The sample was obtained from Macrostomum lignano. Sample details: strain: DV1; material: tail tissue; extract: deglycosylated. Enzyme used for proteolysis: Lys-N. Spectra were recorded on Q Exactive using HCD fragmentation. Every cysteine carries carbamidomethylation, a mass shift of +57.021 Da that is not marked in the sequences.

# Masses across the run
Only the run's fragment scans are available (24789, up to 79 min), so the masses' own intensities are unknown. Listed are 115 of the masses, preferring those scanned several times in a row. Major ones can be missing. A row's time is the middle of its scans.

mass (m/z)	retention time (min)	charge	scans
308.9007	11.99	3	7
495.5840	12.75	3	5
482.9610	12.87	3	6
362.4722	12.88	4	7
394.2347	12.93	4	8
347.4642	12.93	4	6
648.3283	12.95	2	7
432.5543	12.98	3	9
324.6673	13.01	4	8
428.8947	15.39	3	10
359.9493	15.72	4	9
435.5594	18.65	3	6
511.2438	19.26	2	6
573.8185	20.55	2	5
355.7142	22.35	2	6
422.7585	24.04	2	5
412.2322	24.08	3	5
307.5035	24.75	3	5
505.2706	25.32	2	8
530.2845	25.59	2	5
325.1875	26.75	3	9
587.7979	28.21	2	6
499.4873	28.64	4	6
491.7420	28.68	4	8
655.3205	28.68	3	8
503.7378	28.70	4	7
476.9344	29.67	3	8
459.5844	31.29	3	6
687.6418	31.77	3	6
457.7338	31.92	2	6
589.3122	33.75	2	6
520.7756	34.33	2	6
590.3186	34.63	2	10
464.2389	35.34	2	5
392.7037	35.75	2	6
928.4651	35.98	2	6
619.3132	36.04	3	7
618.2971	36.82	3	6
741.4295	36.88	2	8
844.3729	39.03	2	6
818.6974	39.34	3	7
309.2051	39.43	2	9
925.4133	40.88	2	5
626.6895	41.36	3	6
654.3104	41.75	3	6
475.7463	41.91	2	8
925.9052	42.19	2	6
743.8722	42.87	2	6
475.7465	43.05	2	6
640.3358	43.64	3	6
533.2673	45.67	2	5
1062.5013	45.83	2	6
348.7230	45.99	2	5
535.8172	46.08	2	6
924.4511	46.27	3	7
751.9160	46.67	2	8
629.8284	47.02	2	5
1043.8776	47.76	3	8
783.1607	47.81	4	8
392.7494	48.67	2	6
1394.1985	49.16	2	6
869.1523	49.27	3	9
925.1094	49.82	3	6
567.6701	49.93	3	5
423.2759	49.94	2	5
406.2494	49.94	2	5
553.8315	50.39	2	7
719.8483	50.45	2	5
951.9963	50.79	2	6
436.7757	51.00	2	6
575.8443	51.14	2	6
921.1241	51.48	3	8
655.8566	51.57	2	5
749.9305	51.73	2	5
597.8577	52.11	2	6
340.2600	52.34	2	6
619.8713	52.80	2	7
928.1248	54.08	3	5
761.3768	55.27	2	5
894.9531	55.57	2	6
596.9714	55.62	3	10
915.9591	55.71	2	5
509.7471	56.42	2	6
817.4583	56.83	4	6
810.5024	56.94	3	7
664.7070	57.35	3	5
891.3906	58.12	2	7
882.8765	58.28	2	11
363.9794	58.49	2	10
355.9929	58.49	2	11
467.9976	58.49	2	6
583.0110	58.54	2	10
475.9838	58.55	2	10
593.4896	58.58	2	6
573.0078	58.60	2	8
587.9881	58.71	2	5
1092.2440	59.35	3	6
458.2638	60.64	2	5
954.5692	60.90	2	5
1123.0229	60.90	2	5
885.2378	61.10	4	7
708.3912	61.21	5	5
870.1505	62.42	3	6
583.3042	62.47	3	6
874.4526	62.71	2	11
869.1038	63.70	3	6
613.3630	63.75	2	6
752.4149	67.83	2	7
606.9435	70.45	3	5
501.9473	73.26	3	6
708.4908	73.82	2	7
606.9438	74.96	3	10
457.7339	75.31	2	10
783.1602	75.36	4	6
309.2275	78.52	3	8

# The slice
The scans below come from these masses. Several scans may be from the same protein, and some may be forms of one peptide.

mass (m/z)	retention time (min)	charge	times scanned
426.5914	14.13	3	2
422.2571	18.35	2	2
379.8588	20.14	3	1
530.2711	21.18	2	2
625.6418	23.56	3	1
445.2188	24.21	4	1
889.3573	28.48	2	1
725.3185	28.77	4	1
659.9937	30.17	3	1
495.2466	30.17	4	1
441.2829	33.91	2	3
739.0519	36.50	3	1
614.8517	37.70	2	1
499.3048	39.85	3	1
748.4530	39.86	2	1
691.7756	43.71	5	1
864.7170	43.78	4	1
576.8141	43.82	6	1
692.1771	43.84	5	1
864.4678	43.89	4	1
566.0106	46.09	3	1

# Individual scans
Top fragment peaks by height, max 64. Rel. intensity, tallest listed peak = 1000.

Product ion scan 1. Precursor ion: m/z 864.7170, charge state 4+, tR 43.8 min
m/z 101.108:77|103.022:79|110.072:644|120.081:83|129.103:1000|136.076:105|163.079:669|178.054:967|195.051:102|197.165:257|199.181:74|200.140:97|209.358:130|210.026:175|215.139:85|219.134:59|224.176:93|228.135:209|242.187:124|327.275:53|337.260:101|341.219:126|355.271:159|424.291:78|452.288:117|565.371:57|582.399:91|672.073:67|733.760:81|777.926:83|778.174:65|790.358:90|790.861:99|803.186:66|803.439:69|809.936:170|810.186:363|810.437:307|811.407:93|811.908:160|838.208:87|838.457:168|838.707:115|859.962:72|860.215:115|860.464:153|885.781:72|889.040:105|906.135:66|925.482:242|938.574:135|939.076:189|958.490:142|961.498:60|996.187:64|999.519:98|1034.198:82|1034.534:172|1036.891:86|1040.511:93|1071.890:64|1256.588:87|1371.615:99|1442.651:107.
Assigned peaks:
| m/z | ion |
|---|---|
| 219.134 | y2 |
| 925.482 | y9 |
| 1040.511 | y10 |
| 1256.588 | y12 |
| 1371.615 | y13 |
| 1442.651 | y14 |
| 790.358 | y15 2+ |
| 958.490 | y28 3+ |
| 996.187 | y29 3+ |
| 1034.198 | y30 3+ |
| 1071.890 | y31 3+ |
| 242.187 | b2 |
| 355.271 | b3 |
| 582.399 | b5 |
| 889.040 | b17 2+ |
| 938.574 | b18 2+ |
| 733.760 | b21 3+ |
| 224.176 | b2-H2O |
| 337.260 | b3-H2O |
| 452.288 | b4-NH3 |
| 565.371 | b5-NH3 |
| 101.108 | a1 |
| 327.275 | a3 |
| 859.962 | parent-H2O 4+ |
| 860.215 | parent-NH3 4+ |
| 341.219 | internal LIN |
| 110.072 | immonium H |
| 790.861 | y15 2+ iso1 |
| 860.464 | parent-NH3 4+ iso1 |
| 939.076 | b18 2+ iso1 |
| 1034.534 | y30 3+ iso1 |
Proposed peptide: KLINLTGPNSIIGRSLVVHADTDDLGRGGHELS picked at isotope +1
Est. probability: 0.90

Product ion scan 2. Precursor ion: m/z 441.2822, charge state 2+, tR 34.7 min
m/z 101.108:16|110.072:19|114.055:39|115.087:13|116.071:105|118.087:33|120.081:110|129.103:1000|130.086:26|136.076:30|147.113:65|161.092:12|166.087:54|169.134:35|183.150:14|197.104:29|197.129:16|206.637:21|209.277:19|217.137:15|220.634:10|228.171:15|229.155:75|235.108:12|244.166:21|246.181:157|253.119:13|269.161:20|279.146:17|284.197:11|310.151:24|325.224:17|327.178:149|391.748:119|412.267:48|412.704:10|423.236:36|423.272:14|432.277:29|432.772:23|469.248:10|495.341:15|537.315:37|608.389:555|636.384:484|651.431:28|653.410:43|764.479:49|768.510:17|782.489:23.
Assigned peaks:
| m/z | ion |
|---|---|
| 118.087 | y1 |
| 246.181 | y2 |
| 768.510 | y7 |
| 114.055 | b1 |
| 327.178 | b3 |
| 220.634 | b4 2+ |
| 537.315 | b5 |
| 269.161 | b5 2+ |
| 636.384 | b6 |
| 764.479 | b7 |
| 228.171 | y2-H2O |
| 229.155 | y2-NH3 |
| 310.151 | b3-NH3 |
| 423.236 | b4-NH3 |
| 608.389 | a6 |
| 432.277 | parent-H2O 2+ |
| 432.772 | parent-NH3 2+ |
| 325.224 | internal PVK |
| 101.108 | immonium K |
Proposed peptide: [Acetyl]-AGRLPVKV
Est. probability: 0.98

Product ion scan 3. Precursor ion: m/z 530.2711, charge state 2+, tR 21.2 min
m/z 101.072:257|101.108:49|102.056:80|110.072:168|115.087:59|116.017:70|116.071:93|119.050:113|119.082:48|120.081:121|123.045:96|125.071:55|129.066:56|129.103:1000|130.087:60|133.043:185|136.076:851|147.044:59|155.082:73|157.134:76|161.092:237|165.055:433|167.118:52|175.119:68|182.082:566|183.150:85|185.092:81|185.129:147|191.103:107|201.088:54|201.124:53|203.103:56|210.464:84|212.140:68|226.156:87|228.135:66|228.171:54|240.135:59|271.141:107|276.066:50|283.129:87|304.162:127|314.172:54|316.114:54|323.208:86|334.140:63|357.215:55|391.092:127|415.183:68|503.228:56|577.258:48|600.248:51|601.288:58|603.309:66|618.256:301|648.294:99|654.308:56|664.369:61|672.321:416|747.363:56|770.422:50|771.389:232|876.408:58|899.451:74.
Assigned peaks:
| m/z | ion |
|---|---|
| 161.092 | y2 |
| 357.215 | b3 |
| 601.288 | b5 |
| 672.321 | b6 |
| 771.389 | b7 |
| 899.451 | b8 |
| 271.141 | y3-H2O |
| 240.135 | b2-H2O |
| 654.308 | b6-H2O |
| 101.108 | a1 |
| 101.072 | immonium Q |
| 102.056 | immonium E |
Proposed peptide: KEVDEAVQAA
Est. probability: 0.90

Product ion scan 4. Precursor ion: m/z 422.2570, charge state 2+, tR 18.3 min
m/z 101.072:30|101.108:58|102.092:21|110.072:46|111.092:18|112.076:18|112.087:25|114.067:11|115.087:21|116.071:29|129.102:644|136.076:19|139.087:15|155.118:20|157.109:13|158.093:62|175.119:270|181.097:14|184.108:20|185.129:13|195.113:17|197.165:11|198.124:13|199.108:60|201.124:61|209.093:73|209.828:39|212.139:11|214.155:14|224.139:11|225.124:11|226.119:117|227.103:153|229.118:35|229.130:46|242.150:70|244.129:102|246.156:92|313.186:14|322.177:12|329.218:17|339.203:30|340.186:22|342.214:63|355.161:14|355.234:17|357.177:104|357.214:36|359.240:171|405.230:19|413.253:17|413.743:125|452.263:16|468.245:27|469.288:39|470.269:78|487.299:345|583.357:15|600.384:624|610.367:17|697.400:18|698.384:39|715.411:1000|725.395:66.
Assigned peaks:
| m/z | ion |
|---|---|
| 175.119 | y1 |
| 359.240 | y3 |
| 487.299 | y4 |
| 600.384 | y5 |
| 715.411 | y6 |
| 244.129 | b2 |
| 357.214 | b3 |
| 157.109 | y1-H2O |
| 158.093 | y1-NH3 |
| 342.214 | y3-NH3 |
| 469.288 | y4-H2O |
| 470.269 | y4-NH3 |
| 583.357 | y5-NH3 |
| 697.400 | y6-H2O |
| 698.384 | y6-NH3 |
| 226.119 | b2-H2O |
| 227.103 | b2-NH3 |
| 339.203 | b3-H2O |
| 340.186 | b3-NH3 |
| 468.245 | b4-NH3 |
| 101.108 | a1 |
| 329.218 | a3 |
| 413.253 | parent-H2O 2+ |
| 413.743 | parent-NH3 2+ |
| 185.129 | internal AI |
| 201.124 | internal DI-CO |
| 214.155 | internal IQ-CO |
| 229.118 | internal DI |
| 242.150 | internal IQ |
| 313.186 | internal IQA |
| 357.177 | internal DIQ |
| 101.072 | immonium Q |
| 112.087 | immonium R-NH3 |
Proposed peptide: KDIQAIR
Est. probability: 0.65
Other candidates: KDIAQIR (0.10); something unlisted (0.25)
The order of two neighbouring residues is in doubt.

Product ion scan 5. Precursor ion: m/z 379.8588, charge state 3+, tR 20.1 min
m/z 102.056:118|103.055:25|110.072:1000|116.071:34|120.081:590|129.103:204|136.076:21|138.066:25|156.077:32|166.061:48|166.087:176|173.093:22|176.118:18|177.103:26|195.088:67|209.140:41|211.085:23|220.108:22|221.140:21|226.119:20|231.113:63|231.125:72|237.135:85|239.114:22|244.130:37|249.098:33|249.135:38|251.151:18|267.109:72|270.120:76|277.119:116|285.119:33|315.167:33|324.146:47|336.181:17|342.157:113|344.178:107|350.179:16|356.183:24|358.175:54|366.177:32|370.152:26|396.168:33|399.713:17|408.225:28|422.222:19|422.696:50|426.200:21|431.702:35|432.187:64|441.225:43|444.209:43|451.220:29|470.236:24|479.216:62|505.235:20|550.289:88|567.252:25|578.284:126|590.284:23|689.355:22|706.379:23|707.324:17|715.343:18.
Assigned peaks: nothing assigned
Proposed peptide: unassigned

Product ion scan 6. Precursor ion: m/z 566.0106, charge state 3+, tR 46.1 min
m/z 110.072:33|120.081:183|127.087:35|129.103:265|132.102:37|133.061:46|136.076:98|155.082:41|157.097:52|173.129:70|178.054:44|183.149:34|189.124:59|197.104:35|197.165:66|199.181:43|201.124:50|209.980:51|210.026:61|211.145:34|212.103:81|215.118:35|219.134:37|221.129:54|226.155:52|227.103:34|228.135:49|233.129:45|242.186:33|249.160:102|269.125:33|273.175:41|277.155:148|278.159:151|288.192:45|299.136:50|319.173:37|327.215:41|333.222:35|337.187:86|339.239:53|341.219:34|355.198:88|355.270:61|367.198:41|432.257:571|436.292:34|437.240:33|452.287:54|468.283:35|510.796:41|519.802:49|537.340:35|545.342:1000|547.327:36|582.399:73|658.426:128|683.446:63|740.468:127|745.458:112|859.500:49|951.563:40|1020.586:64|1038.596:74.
Assigned peaks:
| m/z | ion |
|---|---|
| 132.102 | y1 |
| 219.134 | y2 |
| 432.257 | y4 |
| 545.342 | y5 |
| 273.175 | y5 2+ |
| 658.426 | y6 |
| 745.458 | y7 |
| 859.500 | y8 |
| 242.186 | b2 |
| 355.270 | b3 |
| 582.399 | b5 |
| 683.446 | b6 |
| 740.468 | b7 |
| 951.563 | b9 |
| 1038.596 | b10 |
| 519.802 | b10 2+ |
| 201.124 | y2-H2O |
| 452.287 | b4-NH3 |
| 226.155 | b4-H2O 2+ |
| 333.222 | b6-H2O 2+ |
| 1020.586 | b10-H2O |
| 510.796 | b10-H2O 2+ |
| 127.087 | internal GP-CO |
| 155.082 | internal GP |
| 212.103 | internal PN |
| 228.135 | internal IN |
| 269.125 | internal GPN |
| 299.136 | internal PNS |
| 327.215 | internal IGR |
| 341.219 | internal LIN |
Proposed peptide: KLINLTGPNSIIGRSL
Est. probability: 0.99

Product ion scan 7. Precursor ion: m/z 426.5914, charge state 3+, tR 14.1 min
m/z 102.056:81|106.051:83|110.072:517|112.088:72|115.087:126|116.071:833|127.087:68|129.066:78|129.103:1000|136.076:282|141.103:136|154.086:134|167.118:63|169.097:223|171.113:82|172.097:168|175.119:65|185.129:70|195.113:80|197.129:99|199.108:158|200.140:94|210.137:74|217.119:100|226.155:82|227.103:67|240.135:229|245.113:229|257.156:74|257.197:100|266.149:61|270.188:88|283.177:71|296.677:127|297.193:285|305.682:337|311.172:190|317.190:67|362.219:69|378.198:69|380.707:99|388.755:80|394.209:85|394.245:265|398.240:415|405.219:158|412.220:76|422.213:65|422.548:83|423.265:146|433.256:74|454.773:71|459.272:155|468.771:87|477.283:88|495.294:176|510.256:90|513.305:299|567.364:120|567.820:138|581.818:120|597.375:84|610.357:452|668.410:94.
Assigned peaks:
| m/z | ion |
|---|---|
| 116.071 | y1 |
| 217.119 | y2 |
| 513.305 | y5 |
| 257.156 | y5 2+ |
| 610.357 | y6 |
| 305.682 | y6 2+ |
| 257.197 | b2 |
| 129.103 | b2 2+ |
| 567.364 | b6 |
| 668.410 | b7 |
| 199.108 | y2-H2O |
| 398.240 | y4-H2O |
| 495.294 | y5-H2O |
| 296.677 | y6-H2O 2+ |
| 141.103 | internal PA-CO |
| 167.118 | internal PP-CO |
| 169.097 | internal PA |
| 195.113 | internal PP |
| 200.140 | internal AK |
| 226.155 | internal KP |
| 240.135 | internal PAA |
| 266.149 | internal PPA |
| 297.193 | internal KPA |
| 311.172 | internal PAAA |
| 394.245 | internal PPAK |
| 412.220 | internal PAAAT |
Proposed peptide: KKPAAATPPAKTP
Est. probability: 0.99

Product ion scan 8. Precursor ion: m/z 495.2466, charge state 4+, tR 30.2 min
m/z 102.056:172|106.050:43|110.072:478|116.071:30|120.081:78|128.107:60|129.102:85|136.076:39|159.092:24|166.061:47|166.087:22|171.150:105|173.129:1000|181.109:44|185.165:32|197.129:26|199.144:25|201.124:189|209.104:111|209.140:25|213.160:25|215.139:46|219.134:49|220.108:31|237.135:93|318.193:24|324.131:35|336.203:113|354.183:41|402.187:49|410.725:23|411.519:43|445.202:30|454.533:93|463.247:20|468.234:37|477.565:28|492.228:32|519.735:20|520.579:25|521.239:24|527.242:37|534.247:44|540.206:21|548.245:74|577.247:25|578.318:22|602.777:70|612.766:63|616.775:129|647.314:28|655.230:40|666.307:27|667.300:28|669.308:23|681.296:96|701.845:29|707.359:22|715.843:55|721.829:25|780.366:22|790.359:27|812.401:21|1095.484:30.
Assigned peaks:
| m/z | ion |
|---|---|
| 106.050 | y1 |
| 219.134 | y2 |
| 812.401 | y8 |
| 463.247 | y9 2+ |
| 721.829 | y14 2+ |
| 790.359 | y15 2+ |
| 201.124 | b2 |
| 527.242 | b10 2+ |
| 173.129 | a2 |
| 171.150 | internal VV-CO |
| 181.109 | internal HA-CO |
| 185.165 | internal LV-CO |
| 199.144 | internal VV |
| 209.104 | internal HA |
| 209.140 | internal VH-CO |
| 213.160 | internal LV |
| 237.135 | internal VH |
| 324.131 | internal HAD |
| 336.203 | internal VVH |
| 102.056 | immonium E |
| 110.072 | immonium H |
Proposed peptide: SLVVHADTDDLGRGGHELS
Est. probability: 0.90

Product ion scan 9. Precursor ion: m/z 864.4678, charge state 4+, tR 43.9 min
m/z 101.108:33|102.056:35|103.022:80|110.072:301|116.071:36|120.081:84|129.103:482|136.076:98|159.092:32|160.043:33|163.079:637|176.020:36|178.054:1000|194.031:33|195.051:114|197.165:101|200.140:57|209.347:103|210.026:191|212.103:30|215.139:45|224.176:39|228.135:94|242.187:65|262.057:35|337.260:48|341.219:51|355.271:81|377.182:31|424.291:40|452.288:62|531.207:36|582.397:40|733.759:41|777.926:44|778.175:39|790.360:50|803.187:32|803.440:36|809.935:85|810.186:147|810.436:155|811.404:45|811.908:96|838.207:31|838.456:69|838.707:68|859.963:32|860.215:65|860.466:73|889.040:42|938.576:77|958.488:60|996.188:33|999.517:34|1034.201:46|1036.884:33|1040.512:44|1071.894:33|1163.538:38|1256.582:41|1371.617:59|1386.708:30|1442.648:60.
Relative to scan 6, the neutral mass is about 1758.83 Da heavier. Shared peaks include that scan's b2, b3 and b5.
Assigned peaks:
| m/z | ion |
|---|---|
| 1040.512 | y10 |
| 1256.582 | y12 |
| 1371.617 | y13 |
| 1442.648 | y14 |
| 790.360 | y15 2+ |
| 1386.708 | y27 2+ |
| 958.488 | y28 3+ |
| 996.188 | y29 3+ |
| 1034.201 | y30 3+ |
| 1071.894 | y31 3+ |
| 242.187 | b2 |
| 355.271 | b3 |
| 582.397 | b5 |
| 889.040 | b17 2+ |
| 938.576 | b18 2+ |
| 733.759 | b21 3+ |
| 224.176 | b2-H2O |
| 337.260 | b3-H2O |
| 452.288 | b4-NH3 |
| 101.108 | a1 |
| 859.963 | parent-H2O 4+ |
| 860.215 | parent-NH3 4+ |
| 341.219 | internal LIN |
| 102.056 | immonium E |
| 110.072 | immonium H |
| 860.466 | parent-NH3 4+ iso1 |
Proposed peptide: KLINLTGPNSIIGRSLVVHADTDDLGRGGHELS
Est. probability: 0.90

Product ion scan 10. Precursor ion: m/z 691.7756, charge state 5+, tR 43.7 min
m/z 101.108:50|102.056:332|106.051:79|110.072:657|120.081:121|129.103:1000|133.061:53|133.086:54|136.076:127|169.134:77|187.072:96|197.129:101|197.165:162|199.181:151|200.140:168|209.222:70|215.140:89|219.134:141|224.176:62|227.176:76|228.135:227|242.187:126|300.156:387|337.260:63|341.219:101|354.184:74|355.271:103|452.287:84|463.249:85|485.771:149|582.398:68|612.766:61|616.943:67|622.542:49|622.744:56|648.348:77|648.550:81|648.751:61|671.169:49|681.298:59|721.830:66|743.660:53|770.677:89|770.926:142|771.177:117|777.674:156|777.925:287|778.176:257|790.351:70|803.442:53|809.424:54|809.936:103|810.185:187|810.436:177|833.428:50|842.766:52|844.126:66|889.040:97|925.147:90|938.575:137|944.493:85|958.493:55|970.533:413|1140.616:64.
Same neutral mass as scan 9, in a different charge state and at about the same time. Shared peaks include that scan's b2, b3, b5, b17 2+, b18 2+ and y28 3+.
Assigned peaks:
| m/z | ion |
|---|---|
| 106.051 | y1 |
| 219.134 | y2 |
| 463.249 | y9 2+ |
| 721.830 | y14 2+ |
| 958.493 | y28 3+ |
| 242.187 | b2 |
| 355.271 | b3 |
| 582.398 | b5 |
| 889.040 | b17 2+ |
| 938.575 | b18 2+ |
| 844.126 | b24 3+ |
| 224.176 | b2-H2O |
| 337.260 | b3-H2O |
| 169.134 | b3-H2O 2+ |
| 452.287 | b4-NH3 |
| 101.108 | a1 |
| 341.219 | internal LIN |
| 102.056 | immonium E |
| 110.072 | immonium H |
Proposed peptide: KLINLTGPNSIIGRSLVVHADTDDLGRGGHELS
Est. probability: 0.90

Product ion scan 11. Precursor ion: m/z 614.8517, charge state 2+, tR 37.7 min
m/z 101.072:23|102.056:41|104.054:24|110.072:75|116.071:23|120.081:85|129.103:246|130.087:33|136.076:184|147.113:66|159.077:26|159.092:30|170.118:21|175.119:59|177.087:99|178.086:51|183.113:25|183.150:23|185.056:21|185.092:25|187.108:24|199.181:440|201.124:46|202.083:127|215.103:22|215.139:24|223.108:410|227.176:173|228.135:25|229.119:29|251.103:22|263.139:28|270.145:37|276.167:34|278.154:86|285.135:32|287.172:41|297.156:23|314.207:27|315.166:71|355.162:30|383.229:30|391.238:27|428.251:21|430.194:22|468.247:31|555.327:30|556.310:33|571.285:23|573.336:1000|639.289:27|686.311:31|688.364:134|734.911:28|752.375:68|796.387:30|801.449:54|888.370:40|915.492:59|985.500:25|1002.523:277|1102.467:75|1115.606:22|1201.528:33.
Assigned peaks:
| m/z | ion |
|---|---|
| 175.119 | y1 |
| 276.167 | y2 |
| 573.336 | y5 |
| 287.172 | y5 2+ |
| 688.364 | y6 |
| 801.449 | y7 |
| 915.492 | y8 |
| 1002.523 | y9 |
| 1115.606 | y10 |
| 227.176 | b2 |
| 314.207 | b3 |
| 428.251 | b4 |
| 555.327 | y5-H2O |
| 556.310 | y5-NH3 |
| 985.500 | y9-NH3 |
| 199.181 | a2 |
| 183.113 | internal LS-H2O |
| 185.092 | internal PS |
| 201.124 | internal LS |
| 202.083 | internal SN |
| 215.139 | internal IT |
| 228.135 | internal NL |
| 229.119 | internal LD |
| 297.156 | internal LSN-H2O |
| 315.166 | internal LSN |
| 430.194 | internal SNLD |
Proposed peptide: LLSNLDPSITR
Est. probability: 0.99

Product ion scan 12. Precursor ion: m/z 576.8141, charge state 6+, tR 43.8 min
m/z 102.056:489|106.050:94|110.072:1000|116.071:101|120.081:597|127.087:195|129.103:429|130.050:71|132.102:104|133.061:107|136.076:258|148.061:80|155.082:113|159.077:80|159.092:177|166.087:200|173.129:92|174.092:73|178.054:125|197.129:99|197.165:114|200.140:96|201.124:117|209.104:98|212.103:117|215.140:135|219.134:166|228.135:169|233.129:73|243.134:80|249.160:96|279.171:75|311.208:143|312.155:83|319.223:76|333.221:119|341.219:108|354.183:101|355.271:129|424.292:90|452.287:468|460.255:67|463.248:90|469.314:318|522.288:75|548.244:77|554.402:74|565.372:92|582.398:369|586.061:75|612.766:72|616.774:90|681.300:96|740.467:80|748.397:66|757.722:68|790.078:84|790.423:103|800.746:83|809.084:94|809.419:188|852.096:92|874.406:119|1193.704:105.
Assigned peaks:
| m/z | ion |
|---|---|
| 106.050 | y1 |
| 219.134 | y2 |
| 463.248 | y9 2+ |
| 355.271 | b3 |
| 469.314 | b4 |
| 582.398 | b5 |
| 740.467 | b7 |
| 201.124 | y2-H2O |
| 452.287 | b4-NH3 |
| 565.372 | b5-NH3 |
| 333.221 | b6-H2O 2+ |
| 554.402 | a5 |
| 341.219 | internal LIN |
| 102.056 | immonium E |
| 110.072 | immonium H |
Proposed peptide: KLINLTGPNSIIGRSLVVHADTDDLGRGGHELS picked at isotope +1
Est. probability: 0.60
Other candidates: something unlisted (0.40)

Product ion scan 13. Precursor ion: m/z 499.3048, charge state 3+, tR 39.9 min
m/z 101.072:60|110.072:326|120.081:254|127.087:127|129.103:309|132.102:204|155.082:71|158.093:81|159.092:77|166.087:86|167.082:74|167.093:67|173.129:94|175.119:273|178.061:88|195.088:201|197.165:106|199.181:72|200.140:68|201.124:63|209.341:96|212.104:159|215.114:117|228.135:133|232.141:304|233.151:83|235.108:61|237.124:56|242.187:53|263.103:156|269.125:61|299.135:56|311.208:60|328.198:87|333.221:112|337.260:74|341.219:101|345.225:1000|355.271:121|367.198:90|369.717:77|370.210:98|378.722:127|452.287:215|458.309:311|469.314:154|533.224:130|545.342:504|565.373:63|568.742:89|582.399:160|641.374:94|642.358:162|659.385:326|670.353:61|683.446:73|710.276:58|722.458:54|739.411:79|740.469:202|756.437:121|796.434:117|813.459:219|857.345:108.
Compared with scan 6, the neutral mass is about 200.12 Da lighter. The peaks in common include that scan's b2, b3, b5, b6 and b7. Moved by the same mass: that scan's y4 to 232.141 (y2 here), y5 to 345.225 (y3 here), y6 to 458.309 (y4 here), y7 to 545.342 (y5 here), y8 to 659.385 (y6 here).
Assigned peaks:
| m/z | ion |
|---|---|
| 175.119 | y1 |
| 232.141 | y2 |
| 345.225 | y3 |
| 458.309 | y4 |
| 545.342 | y5 |
| 659.385 | y6 |
| 756.437 | y7 |
| 378.722 | y7 2+ |
| 813.459 | y8 |
| 242.187 | b2 |
| 355.271 | b3 |
| 469.314 | b4 |
| 582.399 | b5 |
| 683.446 | b6 |
| 740.469 | b7 |
| 158.093 | y1-NH3 |
| 215.114 | y2-NH3 |
| 328.198 | y3-NH3 |
| 641.374 | y6-H2O |
| 642.358 | y6-NH3 |
| 739.411 | y7-NH3 |
| 369.717 | y7-H2O 2+ |
| 370.210 | y7-NH3 2+ |
| 796.434 | y8-NH3 |
| 337.260 | b3-H2O |
| 452.287 | b4-NH3 |
| 565.373 | b5-NH3 |
| 333.221 | b6-H2O 2+ |
| 722.458 | b7-H2O |
| 127.087 | internal GP-CO |
| 155.082 | internal GP |
| 173.129 | internal SI-CO |
| 200.140 | internal IN-CO |
| 201.124 | internal SI |
| 212.104 | internal PN |
| 228.135 | internal IN |
| 269.125 | internal GPN |
| 299.135 | internal PNS |
| 341.219 | internal LIN |
Proposed peptide: KLINLTGPNSIIGR
Est. probability: 0.99

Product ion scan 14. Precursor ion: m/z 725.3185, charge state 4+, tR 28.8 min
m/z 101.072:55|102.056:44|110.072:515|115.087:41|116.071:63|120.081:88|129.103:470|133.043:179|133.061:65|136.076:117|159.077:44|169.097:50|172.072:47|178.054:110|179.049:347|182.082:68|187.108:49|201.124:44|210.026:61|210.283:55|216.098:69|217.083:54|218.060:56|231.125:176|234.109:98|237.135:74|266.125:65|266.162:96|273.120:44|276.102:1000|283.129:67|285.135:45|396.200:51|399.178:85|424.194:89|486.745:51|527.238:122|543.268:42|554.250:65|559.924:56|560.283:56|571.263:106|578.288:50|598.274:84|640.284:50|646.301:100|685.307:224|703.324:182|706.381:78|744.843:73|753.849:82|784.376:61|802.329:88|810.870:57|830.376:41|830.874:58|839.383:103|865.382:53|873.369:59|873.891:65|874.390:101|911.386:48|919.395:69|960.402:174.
Assigned peaks:
| m/z | ion |
|---|---|
| 179.049 | y1 |
| 276.102 | y2 |
| 802.329 | y7 |
| 873.369 | y8 |
| 960.402 | y9 |
| 266.162 | b2 |
| 706.381 | b6 |
| 486.745 | b8 2+ |
| 560.283 | b9 2+ |
| 646.301 | b11 2+ |
| 703.324 | b12 2+ |
| 753.849 | b13 2+ |
| 810.870 | b14 2+ |
| 839.383 | b15 2+ |
| 559.924 | b15 3+ |
| 919.395 | b16 2+ |
| 874.390 | b24 3+ |
| 744.843 | b13-H2O 2+ |
| 830.376 | b15-H2O 2+ |
| 830.874 | b15-NH3 2+ |
| 159.077 | internal SA |
| 169.097 | internal VS-H2O |
| 172.072 | internal NG |
| 187.108 | internal VS |
| 216.098 | internal NT |
| 218.060 | internal GC |
| 237.135 | internal HV |
| 266.125 | internal GAH |
| 273.120 | internal TNG |
| 285.135 | internal FH |
| 399.178 | internal HFN |
| 102.056 | immonium E |
| 110.072 | immonium H |
| 120.081 | immonium F |
| 133.043 | immonium C(cam) |
Proposed peptide: KHGFHVHEFGDNTNGCVSAGAHFNPC picked at isotope +2
Est. probability: 0.99

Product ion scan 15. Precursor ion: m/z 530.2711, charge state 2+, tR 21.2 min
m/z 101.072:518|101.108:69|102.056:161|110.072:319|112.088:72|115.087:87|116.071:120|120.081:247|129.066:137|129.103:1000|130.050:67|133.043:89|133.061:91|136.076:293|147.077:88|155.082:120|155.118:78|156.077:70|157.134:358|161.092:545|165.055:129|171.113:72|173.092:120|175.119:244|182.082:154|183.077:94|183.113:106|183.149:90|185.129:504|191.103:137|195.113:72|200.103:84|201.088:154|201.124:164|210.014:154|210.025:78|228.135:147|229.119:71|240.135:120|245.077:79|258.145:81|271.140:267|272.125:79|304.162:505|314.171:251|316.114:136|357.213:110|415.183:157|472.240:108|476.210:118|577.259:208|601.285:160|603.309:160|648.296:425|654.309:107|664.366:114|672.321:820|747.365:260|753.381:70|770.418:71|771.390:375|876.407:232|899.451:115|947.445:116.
The same precursor as scan 3 and at about the same time. The peaks in common include scan 3's b3, b5, b6, b7, b8 and y2.
Assigned peaks:
| m/z | ion |
|---|---|
| 161.092 | y2 |
| 258.145 | b2 |
| 357.213 | b3 |
| 472.240 | b4 |
| 601.285 | b5 |
| 672.321 | b6 |
| 771.390 | b7 |
| 899.451 | b8 |
| 271.140 | y3-H2O |
| 272.125 | y3-NH3 |
| 240.135 | b2-H2O |
| 654.309 | b6-H2O |
| 753.381 | b7-H2O |
| 101.108 | a1 |
| 316.114 | internal DEA |
| 415.183 | internal VDEA |
| 101.072 | immonium Q |
| 102.056 | immonium E |
Proposed peptide: KEVDEAVQAA
Est. probability: 0.99

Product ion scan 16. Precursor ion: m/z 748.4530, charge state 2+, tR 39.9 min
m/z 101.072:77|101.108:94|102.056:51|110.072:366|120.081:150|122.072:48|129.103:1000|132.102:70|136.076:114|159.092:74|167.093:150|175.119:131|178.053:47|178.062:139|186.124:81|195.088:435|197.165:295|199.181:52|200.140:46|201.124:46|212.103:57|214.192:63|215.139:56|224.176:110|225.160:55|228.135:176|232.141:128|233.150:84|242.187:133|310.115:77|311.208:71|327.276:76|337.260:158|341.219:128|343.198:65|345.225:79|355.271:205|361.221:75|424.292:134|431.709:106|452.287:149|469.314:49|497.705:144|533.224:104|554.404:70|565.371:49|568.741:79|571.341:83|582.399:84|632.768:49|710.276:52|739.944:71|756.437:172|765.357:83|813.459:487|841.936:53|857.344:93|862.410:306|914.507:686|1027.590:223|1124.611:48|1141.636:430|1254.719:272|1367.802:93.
Same neutral mass as scan 13, at another charge and at about the same time. Recurring here: that scan's b3, b4, b5, y1, y2, y3, y7 and y8.
Assigned peaks:
| m/z | ion |
|---|---|
| 175.119 | y1 |
| 232.141 | y2 |
| 345.225 | y3 |
| 756.437 | y7 |
| 813.459 | y8 |
| 914.507 | y9 |
| 1027.590 | y10 |
| 1141.636 | y11 |
| 1254.719 | y12 |
| 1367.802 | y13 |
| 242.187 | b2 |
| 355.271 | b3 |
| 469.314 | b4 |
| 582.399 | b5 |
| 1124.611 | y11-NH3 |
| 224.176 | b2-H2O |
| 225.160 | b2-NH3 |
| 337.260 | b3-H2O |
| 452.287 | b4-NH3 |
| 565.371 | b5-NH3 |
| 101.108 | a1 |
| 214.192 | a2 |
| 327.276 | a3 |
| 554.404 | a5 |
| 739.944 | parent-NH3 2+ |
| 200.140 | internal IN-CO |
| 201.124 | internal SI |
| 212.103 | internal PN |
| 215.139 | internal LT |
| 228.135 | internal IN |
| 341.219 | internal LIN |
Proposed peptide: KLINLTGPNSIIGR
Est. probability: 0.99

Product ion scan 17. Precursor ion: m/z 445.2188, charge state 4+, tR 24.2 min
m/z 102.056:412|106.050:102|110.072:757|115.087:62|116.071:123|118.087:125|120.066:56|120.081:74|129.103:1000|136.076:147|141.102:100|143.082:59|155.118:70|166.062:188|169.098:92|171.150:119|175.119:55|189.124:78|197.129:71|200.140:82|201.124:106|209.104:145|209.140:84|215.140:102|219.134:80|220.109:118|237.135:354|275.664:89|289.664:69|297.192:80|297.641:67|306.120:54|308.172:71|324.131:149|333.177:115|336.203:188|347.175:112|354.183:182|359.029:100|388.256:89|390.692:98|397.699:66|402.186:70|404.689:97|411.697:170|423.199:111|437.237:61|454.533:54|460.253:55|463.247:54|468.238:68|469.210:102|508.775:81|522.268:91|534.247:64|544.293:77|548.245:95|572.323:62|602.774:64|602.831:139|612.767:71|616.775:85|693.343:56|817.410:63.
Compared with scan 8, the neutral mass is about 200.11 Da lighter. Shared peaks include that scan's y1, y2 and y9 2+.
Assigned peaks:
| m/z | ion |
|---|---|
| 106.050 | y1 |
| 219.134 | y2 |
| 463.247 | y9 2+ |
| 336.203 | b3 |
| 522.268 | b5 |
| 201.124 | y2-H2O |
| 397.699 | y8-H2O 2+ |
| 171.150 | a2 |
| 102.056 | immonium E |
| 110.072 | immonium H |
Proposed peptide: VVHADTDDLGRGGHELS
Est. probability: 0.85
Other candidates: something unlisted (0.15)

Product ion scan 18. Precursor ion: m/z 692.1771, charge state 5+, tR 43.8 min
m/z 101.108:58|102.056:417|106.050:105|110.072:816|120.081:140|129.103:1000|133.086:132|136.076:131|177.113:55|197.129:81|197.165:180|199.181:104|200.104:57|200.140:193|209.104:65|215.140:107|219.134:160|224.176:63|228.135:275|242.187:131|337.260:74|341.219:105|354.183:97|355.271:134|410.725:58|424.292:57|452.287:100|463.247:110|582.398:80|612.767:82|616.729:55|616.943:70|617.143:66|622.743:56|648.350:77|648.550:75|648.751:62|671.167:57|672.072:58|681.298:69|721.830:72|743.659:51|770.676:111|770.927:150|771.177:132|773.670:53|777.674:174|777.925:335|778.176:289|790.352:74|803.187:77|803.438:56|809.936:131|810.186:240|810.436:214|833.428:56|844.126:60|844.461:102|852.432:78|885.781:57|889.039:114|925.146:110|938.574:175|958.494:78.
Assigned peaks:
| m/z | ion |
|---|---|
| 106.050 | y1 |
| 219.134 | y2 |
| 463.247 | y9 2+ |
| 721.830 | y14 2+ |
| 958.494 | y28 3+ |
| 242.187 | b2 |
| 355.271 | b3 |
| 582.398 | b5 |
| 889.039 | b17 2+ |
| 938.574 | b18 2+ |
| 844.126 | b24 3+ |
| 224.176 | b2-H2O |
| 337.260 | b3-H2O |
| 452.287 | b4-NH3 |
| 101.108 | a1 |
| 341.219 | internal LIN |
| 102.056 | immonium E |
| 110.072 | immonium H |
| 844.461 | b24 3+ iso1 |
Proposed peptide: KLINLTGPNSIIGRSLVVHADTDDLGRGGHELS picked at isotope +2
Est. probability: 0.90

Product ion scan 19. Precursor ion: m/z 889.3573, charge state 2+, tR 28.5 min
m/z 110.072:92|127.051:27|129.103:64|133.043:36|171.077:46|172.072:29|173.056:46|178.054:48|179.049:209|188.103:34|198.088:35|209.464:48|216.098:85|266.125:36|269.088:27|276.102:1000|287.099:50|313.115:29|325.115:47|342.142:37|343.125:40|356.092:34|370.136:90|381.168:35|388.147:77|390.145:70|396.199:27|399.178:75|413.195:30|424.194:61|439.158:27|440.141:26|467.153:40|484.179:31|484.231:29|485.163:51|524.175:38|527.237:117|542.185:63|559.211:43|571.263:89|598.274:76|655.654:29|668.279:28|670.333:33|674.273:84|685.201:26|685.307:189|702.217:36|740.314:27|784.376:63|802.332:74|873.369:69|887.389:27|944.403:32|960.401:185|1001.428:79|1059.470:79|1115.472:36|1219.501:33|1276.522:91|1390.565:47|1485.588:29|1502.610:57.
Assigned peaks:
| m/z | ion |
|---|---|
| 179.049 | y1 |
| 276.102 | y2 |
| 390.145 | y3 |
| 674.273 | y5 |
| 802.332 | y7 |
| 873.369 | y8 |
| 960.401 | y9 |
| 1059.470 | y10 |
| 1219.501 | y11 |
| 1276.522 | y12 |
| 1390.565 | y13 |
| 173.056 | b2 |
| 287.099 | b3 |
| 388.147 | b4 |
| 559.211 | b6 |
| 1502.610 | b15 |
| 269.088 | b3-H2O |
| 370.136 | b4-H2O |
| 484.179 | b5-H2O |
| 485.163 | b5-NH3 |
| 542.185 | b6-NH3 |
| 702.217 | b7-NH3 |
| 1485.588 | b15-NH3 |
| 172.072 | internal NG |
| 188.103 | internal NT-CO |
| 198.088 | internal NT-H2O |
| 216.098 | internal NT |
| 266.125 | internal GAH |
| 399.178 | internal HFN |
| 413.195 | internal GAHF |
| 110.072 | immonium H |
| 133.043 | immonium C(cam) |
Proposed peptide: GDNTNGCVSAGAHFNPC
Est. probability: 0.99

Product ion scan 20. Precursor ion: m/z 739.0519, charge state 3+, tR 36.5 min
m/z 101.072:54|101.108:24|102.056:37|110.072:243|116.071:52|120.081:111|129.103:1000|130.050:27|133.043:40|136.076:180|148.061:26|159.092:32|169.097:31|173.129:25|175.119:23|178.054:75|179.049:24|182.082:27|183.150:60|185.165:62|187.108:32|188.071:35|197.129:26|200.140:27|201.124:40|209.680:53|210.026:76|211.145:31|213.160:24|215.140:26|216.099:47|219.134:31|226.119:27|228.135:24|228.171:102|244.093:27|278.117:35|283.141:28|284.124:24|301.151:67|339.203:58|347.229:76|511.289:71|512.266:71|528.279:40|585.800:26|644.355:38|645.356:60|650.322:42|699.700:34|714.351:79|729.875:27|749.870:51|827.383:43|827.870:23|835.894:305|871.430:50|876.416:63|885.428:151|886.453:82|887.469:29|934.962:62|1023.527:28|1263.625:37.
Assigned peaks:
| m/z | ion |
|---|---|
| 219.134 | y2 |
| 347.229 | y3 |
| 301.151 | b3 |
| 528.279 | b6 |
| 1023.527 | b11 |
| 512.266 | b11 2+ |
| 585.800 | b12 2+ |
| 650.322 | b13 2+ |
| 714.351 | b14 2+ |
| 749.870 | b15 2+ |
| 835.894 | b17 2+ |
| 885.428 | b18 2+ |
| 934.962 | b19 2+ |
| 102.056 | y1-H2O |
| 201.124 | y2-H2O |
| 215.140 | y4-NH3 2+ |
| 169.097 | b2-NH3 |
| 283.141 | b3-H2O |
| 284.124 | b3-NH3 |
| 827.383 | b17-NH3 2+ |
| 876.416 | b18-H2O 2+ |
| 101.108 | a1 |
| 228.135 | internal AGV |
| 244.093 | internal GDA |
| 101.072 | immonium Q |
| 110.072 | immonium H |
| 120.081 | immonium F |
Proposed peptide: KGDAGVSGTLHFEQAGDVVKVT
Est. probability: 0.99

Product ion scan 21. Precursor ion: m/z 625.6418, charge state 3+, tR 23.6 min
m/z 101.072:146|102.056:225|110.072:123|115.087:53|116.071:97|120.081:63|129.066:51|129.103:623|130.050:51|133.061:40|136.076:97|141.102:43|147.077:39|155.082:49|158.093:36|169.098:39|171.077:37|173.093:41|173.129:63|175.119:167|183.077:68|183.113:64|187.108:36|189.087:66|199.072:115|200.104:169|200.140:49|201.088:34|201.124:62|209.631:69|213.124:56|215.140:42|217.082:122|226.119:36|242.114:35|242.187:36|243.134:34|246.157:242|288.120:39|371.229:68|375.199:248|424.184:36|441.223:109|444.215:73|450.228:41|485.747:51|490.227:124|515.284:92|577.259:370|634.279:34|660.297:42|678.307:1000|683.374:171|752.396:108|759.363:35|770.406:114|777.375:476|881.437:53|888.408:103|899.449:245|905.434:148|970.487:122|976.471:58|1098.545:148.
Assigned peaks:
| m/z | ion |
|---|---|
| 175.119 | y1 |
| 246.157 | y2 |
| 375.199 | y3 |
| 490.227 | y4 |
| 577.259 | y5 |
| 678.307 | y6 |
| 777.375 | y7 |
| 905.434 | y8 |
| 976.471 | y9 |
| 242.187 | b2 |
| 371.229 | b3 |
| 515.284 | b5 |
| 683.374 | b7 |
| 770.406 | b8 |
| 899.449 | b9 |
| 450.228 | b9 2+ |
| 970.487 | b10 |
| 485.747 | b10 2+ |
| 1098.545 | b11 |
| 158.093 | y1-NH3 |
| 660.297 | y6-H2O |
| 759.363 | y7-H2O |
| 888.408 | y8-NH3 |
| 444.215 | y8-H2O 2+ |
| 752.396 | b8-H2O |
| 881.437 | b9-H2O |
| 441.223 | b9-H2O 2+ |
| 141.102 | internal PA-CO |
| 155.082 | internal GP |
| 169.098 | internal PA |
| 171.077 | internal TS-H2O |
| 173.093 | internal EA-CO |
| 173.129 | internal VT-CO |
| 183.077 | internal EA-H2O |
| 183.113 | internal VT-H2O |
| 189.087 | internal TS |
| 199.072 | internal ES-H2O |
| 200.104 | internal AQ |
| 201.088 | internal EA |
| 201.124 | internal VT |
| 215.140 | internal LE-CO |
| 217.082 | internal ES |
| 226.119 | internal GPA |
| 242.114 | internal SGP |
| 243.134 | internal LE |
| 288.120 | internal ASE |
| 101.072 | immonium Q |
| 102.056 | immonium E |
Proposed peptide: KLESGPASEAQVTSDEAR
Est. probability: 0.99

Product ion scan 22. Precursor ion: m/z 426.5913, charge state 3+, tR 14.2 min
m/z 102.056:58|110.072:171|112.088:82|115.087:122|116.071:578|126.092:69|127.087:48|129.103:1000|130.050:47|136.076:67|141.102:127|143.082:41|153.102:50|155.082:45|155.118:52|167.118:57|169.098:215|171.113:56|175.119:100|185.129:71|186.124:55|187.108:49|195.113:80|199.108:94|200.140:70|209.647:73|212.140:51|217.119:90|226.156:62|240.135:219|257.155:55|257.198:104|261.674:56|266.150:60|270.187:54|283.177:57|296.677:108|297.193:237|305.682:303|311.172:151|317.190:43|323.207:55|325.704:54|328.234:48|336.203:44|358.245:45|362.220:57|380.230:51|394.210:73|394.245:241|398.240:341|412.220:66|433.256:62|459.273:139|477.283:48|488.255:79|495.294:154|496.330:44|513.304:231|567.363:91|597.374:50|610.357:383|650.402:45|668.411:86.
The same precursor as scan 7 and at about the same time. Shared peaks include that scan's b6, b7, y1, y2, y5, y5 2+, y6 and y6 2+.
Assigned peaks:
| m/z | ion |
|---|---|
| 116.071 | y1 |
| 217.119 | y2 |
| 513.304 | y5 |
| 257.155 | y5 2+ |
| 610.357 | y6 |
| 305.682 | y6 2+ |
| 257.198 | b2 |
| 129.103 | b2 2+ |
| 496.330 | b5 |
| 567.363 | b6 |
| 668.411 | b7 |
| 199.108 | y2-H2O |
| 398.240 | y4-H2O |
| 495.294 | y5-H2O |
| 296.677 | y6-H2O 2+ |
| 650.402 | b7-H2O |
| 325.704 | b7-H2O 2+ |
| 115.087 | internal AA-CO |
| 141.102 | internal PA-CO |
| 143.082 | internal AA |
| 167.118 | internal PP-CO |
| 169.098 | internal PA |
| 195.113 | internal PP |
| 200.140 | internal AK |
| 226.156 | internal KP |
| 240.135 | internal PAA |
| 266.150 | internal PPA |
| 297.193 | internal KPA |
| 311.172 | internal PAAA |
| 394.245 | internal PPAK |
| 412.220 | internal PAAAT |
Proposed peptide: KKPAAATPPAKTP
Est. probability: 0.99

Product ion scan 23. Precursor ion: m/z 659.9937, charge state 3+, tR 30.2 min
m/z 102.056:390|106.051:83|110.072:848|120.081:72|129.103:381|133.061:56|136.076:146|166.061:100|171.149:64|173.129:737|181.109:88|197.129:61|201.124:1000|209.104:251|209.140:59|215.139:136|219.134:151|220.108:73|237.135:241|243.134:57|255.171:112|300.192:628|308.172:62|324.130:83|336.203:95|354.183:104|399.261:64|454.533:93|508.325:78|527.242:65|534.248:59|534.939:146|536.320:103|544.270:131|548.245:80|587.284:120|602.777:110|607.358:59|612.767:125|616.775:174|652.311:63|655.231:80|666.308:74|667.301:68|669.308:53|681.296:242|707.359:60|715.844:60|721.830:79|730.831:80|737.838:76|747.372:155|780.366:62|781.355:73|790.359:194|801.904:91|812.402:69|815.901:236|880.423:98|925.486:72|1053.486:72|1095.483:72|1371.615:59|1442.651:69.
The same neutral mass as scan 8, in a different charge state and at about the same time. The peaks in common include scan 8's b2, b10 2+, y1, y2, y8, y14 2+ and y15 2+.
Assigned peaks:
| m/z | ion |
|---|---|
| 106.051 | y1 |
| 219.134 | y2 |
| 812.402 | y8 |
| 925.486 | y9 |
| 1371.615 | y13 |
| 1442.651 | y14 |
| 721.830 | y14 2+ |
| 790.359 | y15 2+ |
| 201.124 | b2 |
| 300.192 | b3 |
| 399.261 | b4 |
| 536.320 | b5 |
| 607.358 | b6 |
| 1053.486 | b10 |
| 527.242 | b10 2+ |
| 747.372 | b15 2+ |
| 815.901 | b16 2+ |
| 880.423 | b17 2+ |
| 781.355 | y15-H2O 2+ |
| 173.129 | a2 |
| 508.325 | a5 |
| 181.109 | internal HA-CO |
| 209.104 | internal HA |
| 209.140 | internal VH-CO |
| 215.139 | internal EL-CO |
| 237.135 | internal VH |
| 243.134 | internal EL |
| 308.172 | internal VHA |
| 324.130 | internal HAD |
| 336.203 | internal VVH |
| 102.056 | immonium E |
| 110.072 | immonium H |
Proposed peptide: SLVVHADTDDLGRGGHELS
Est. probability: 0.99

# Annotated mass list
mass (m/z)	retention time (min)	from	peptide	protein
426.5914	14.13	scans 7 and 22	KKPAAATPPAKTP	RRM domain-containing protein (A0A267E087)
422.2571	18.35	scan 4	KDIQAIR (uncertain)	-
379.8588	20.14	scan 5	unknown	-
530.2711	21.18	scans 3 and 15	KEVDEAVQAA	Pyruvate dehydrogenase E1 component subunit alpha (A0A1I8HX36)
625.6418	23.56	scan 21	KLESGPASEAQVTSDEAR	Pyruvate dehydrogenase E1 component subunit alpha (A0A1I8HX36)
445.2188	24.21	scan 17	VVHADTDDLGRGGHELS	superoxide dismutase (A0A267G7C7)
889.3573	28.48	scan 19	GDNTNGCVSAGAHFNPC	superoxide dismutase (A0A267G7C7)
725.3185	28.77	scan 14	KHGFHVHEFGDNTNGCVSAGAHFNPC picked at isotope +2	superoxide dismutase (A0A267G7C7)
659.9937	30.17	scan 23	SLVVHADTDDLGRGGHELS	superoxide dismutase (A0A267G7C7)
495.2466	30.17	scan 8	SLVVHADTDDLGRGGHELS	superoxide dismutase (A0A267G7C7)
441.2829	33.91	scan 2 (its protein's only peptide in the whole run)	[Acetyl]-AGRLPVKV	Chromatin target of PRMT1 protein C-terminal domain-containing protein (A0A267FW34) (rests on one peptide)
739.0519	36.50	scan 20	KGDAGVSGTLHFEQAGDVVKVT	superoxide dismutase (A0A267G7C7)
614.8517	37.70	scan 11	LLSNLDPSITR	RRM domain-containing protein (A0A267E087)
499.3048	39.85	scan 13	KLINLTGPNSIIGR	superoxide dismutase (A0A267G7C7)
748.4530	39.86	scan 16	KLINLTGPNSIIGR	superoxide dismutase (A0A267G7C7)
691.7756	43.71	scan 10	KLINLTGPNSIIGRSLVVHADTDDLGRGGHELS	superoxide dismutase (A0A267G7C7)
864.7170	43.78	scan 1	KLINLTGPNSIIGRSLVVHADTDDLGRGGHELS picked at isotope +1	superoxide dismutase (A0A267G7C7)
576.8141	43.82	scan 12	KLINLTGPNSIIGRSLVVHADTDDLGRGGHELS picked at isotope +1 (uncertain)	superoxide dismutase (A0A267G7C7), if the peptide is right
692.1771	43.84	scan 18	KLINLTGPNSIIGRSLVVHADTDDLGRGGHELS picked at isotope +2	superoxide dismutase (A0A267G7C7)
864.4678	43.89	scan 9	KLINLTGPNSIIGRSLVVHADTDDLGRGGHELS	superoxide dismutase (A0A267G7C7)
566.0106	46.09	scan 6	KLINLTGPNSIIGRSL	superoxide dismutase (A0A267G7C7)

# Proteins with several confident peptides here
- Scans 1, 6, 8, 9, 10, 13, 14, 16, 17, 18, 19, 20 and 23: 8 peptides of superoxide dismutase (BOX15_Mlig025319g3, A0A267G7C7). These scans cover residues 18-39, 49-74 and 109-141 of its 161 residues. Scan 12 may belong here too.
- Scans 3, 15 and 21: 2 peptides of Pyruvate dehydrogenase E1 component subunit alpha (A0A1I8HX36). These scans cover residues 221-238 and 520-529 of its 568 residues.
- Scans 7, 11 and 22: 2 peptides of RRM domain-containing protein (BOX15_Mlig016750g3, A0A267E087). These scans cover residues 146-158 and 452-462 of its 805 residues.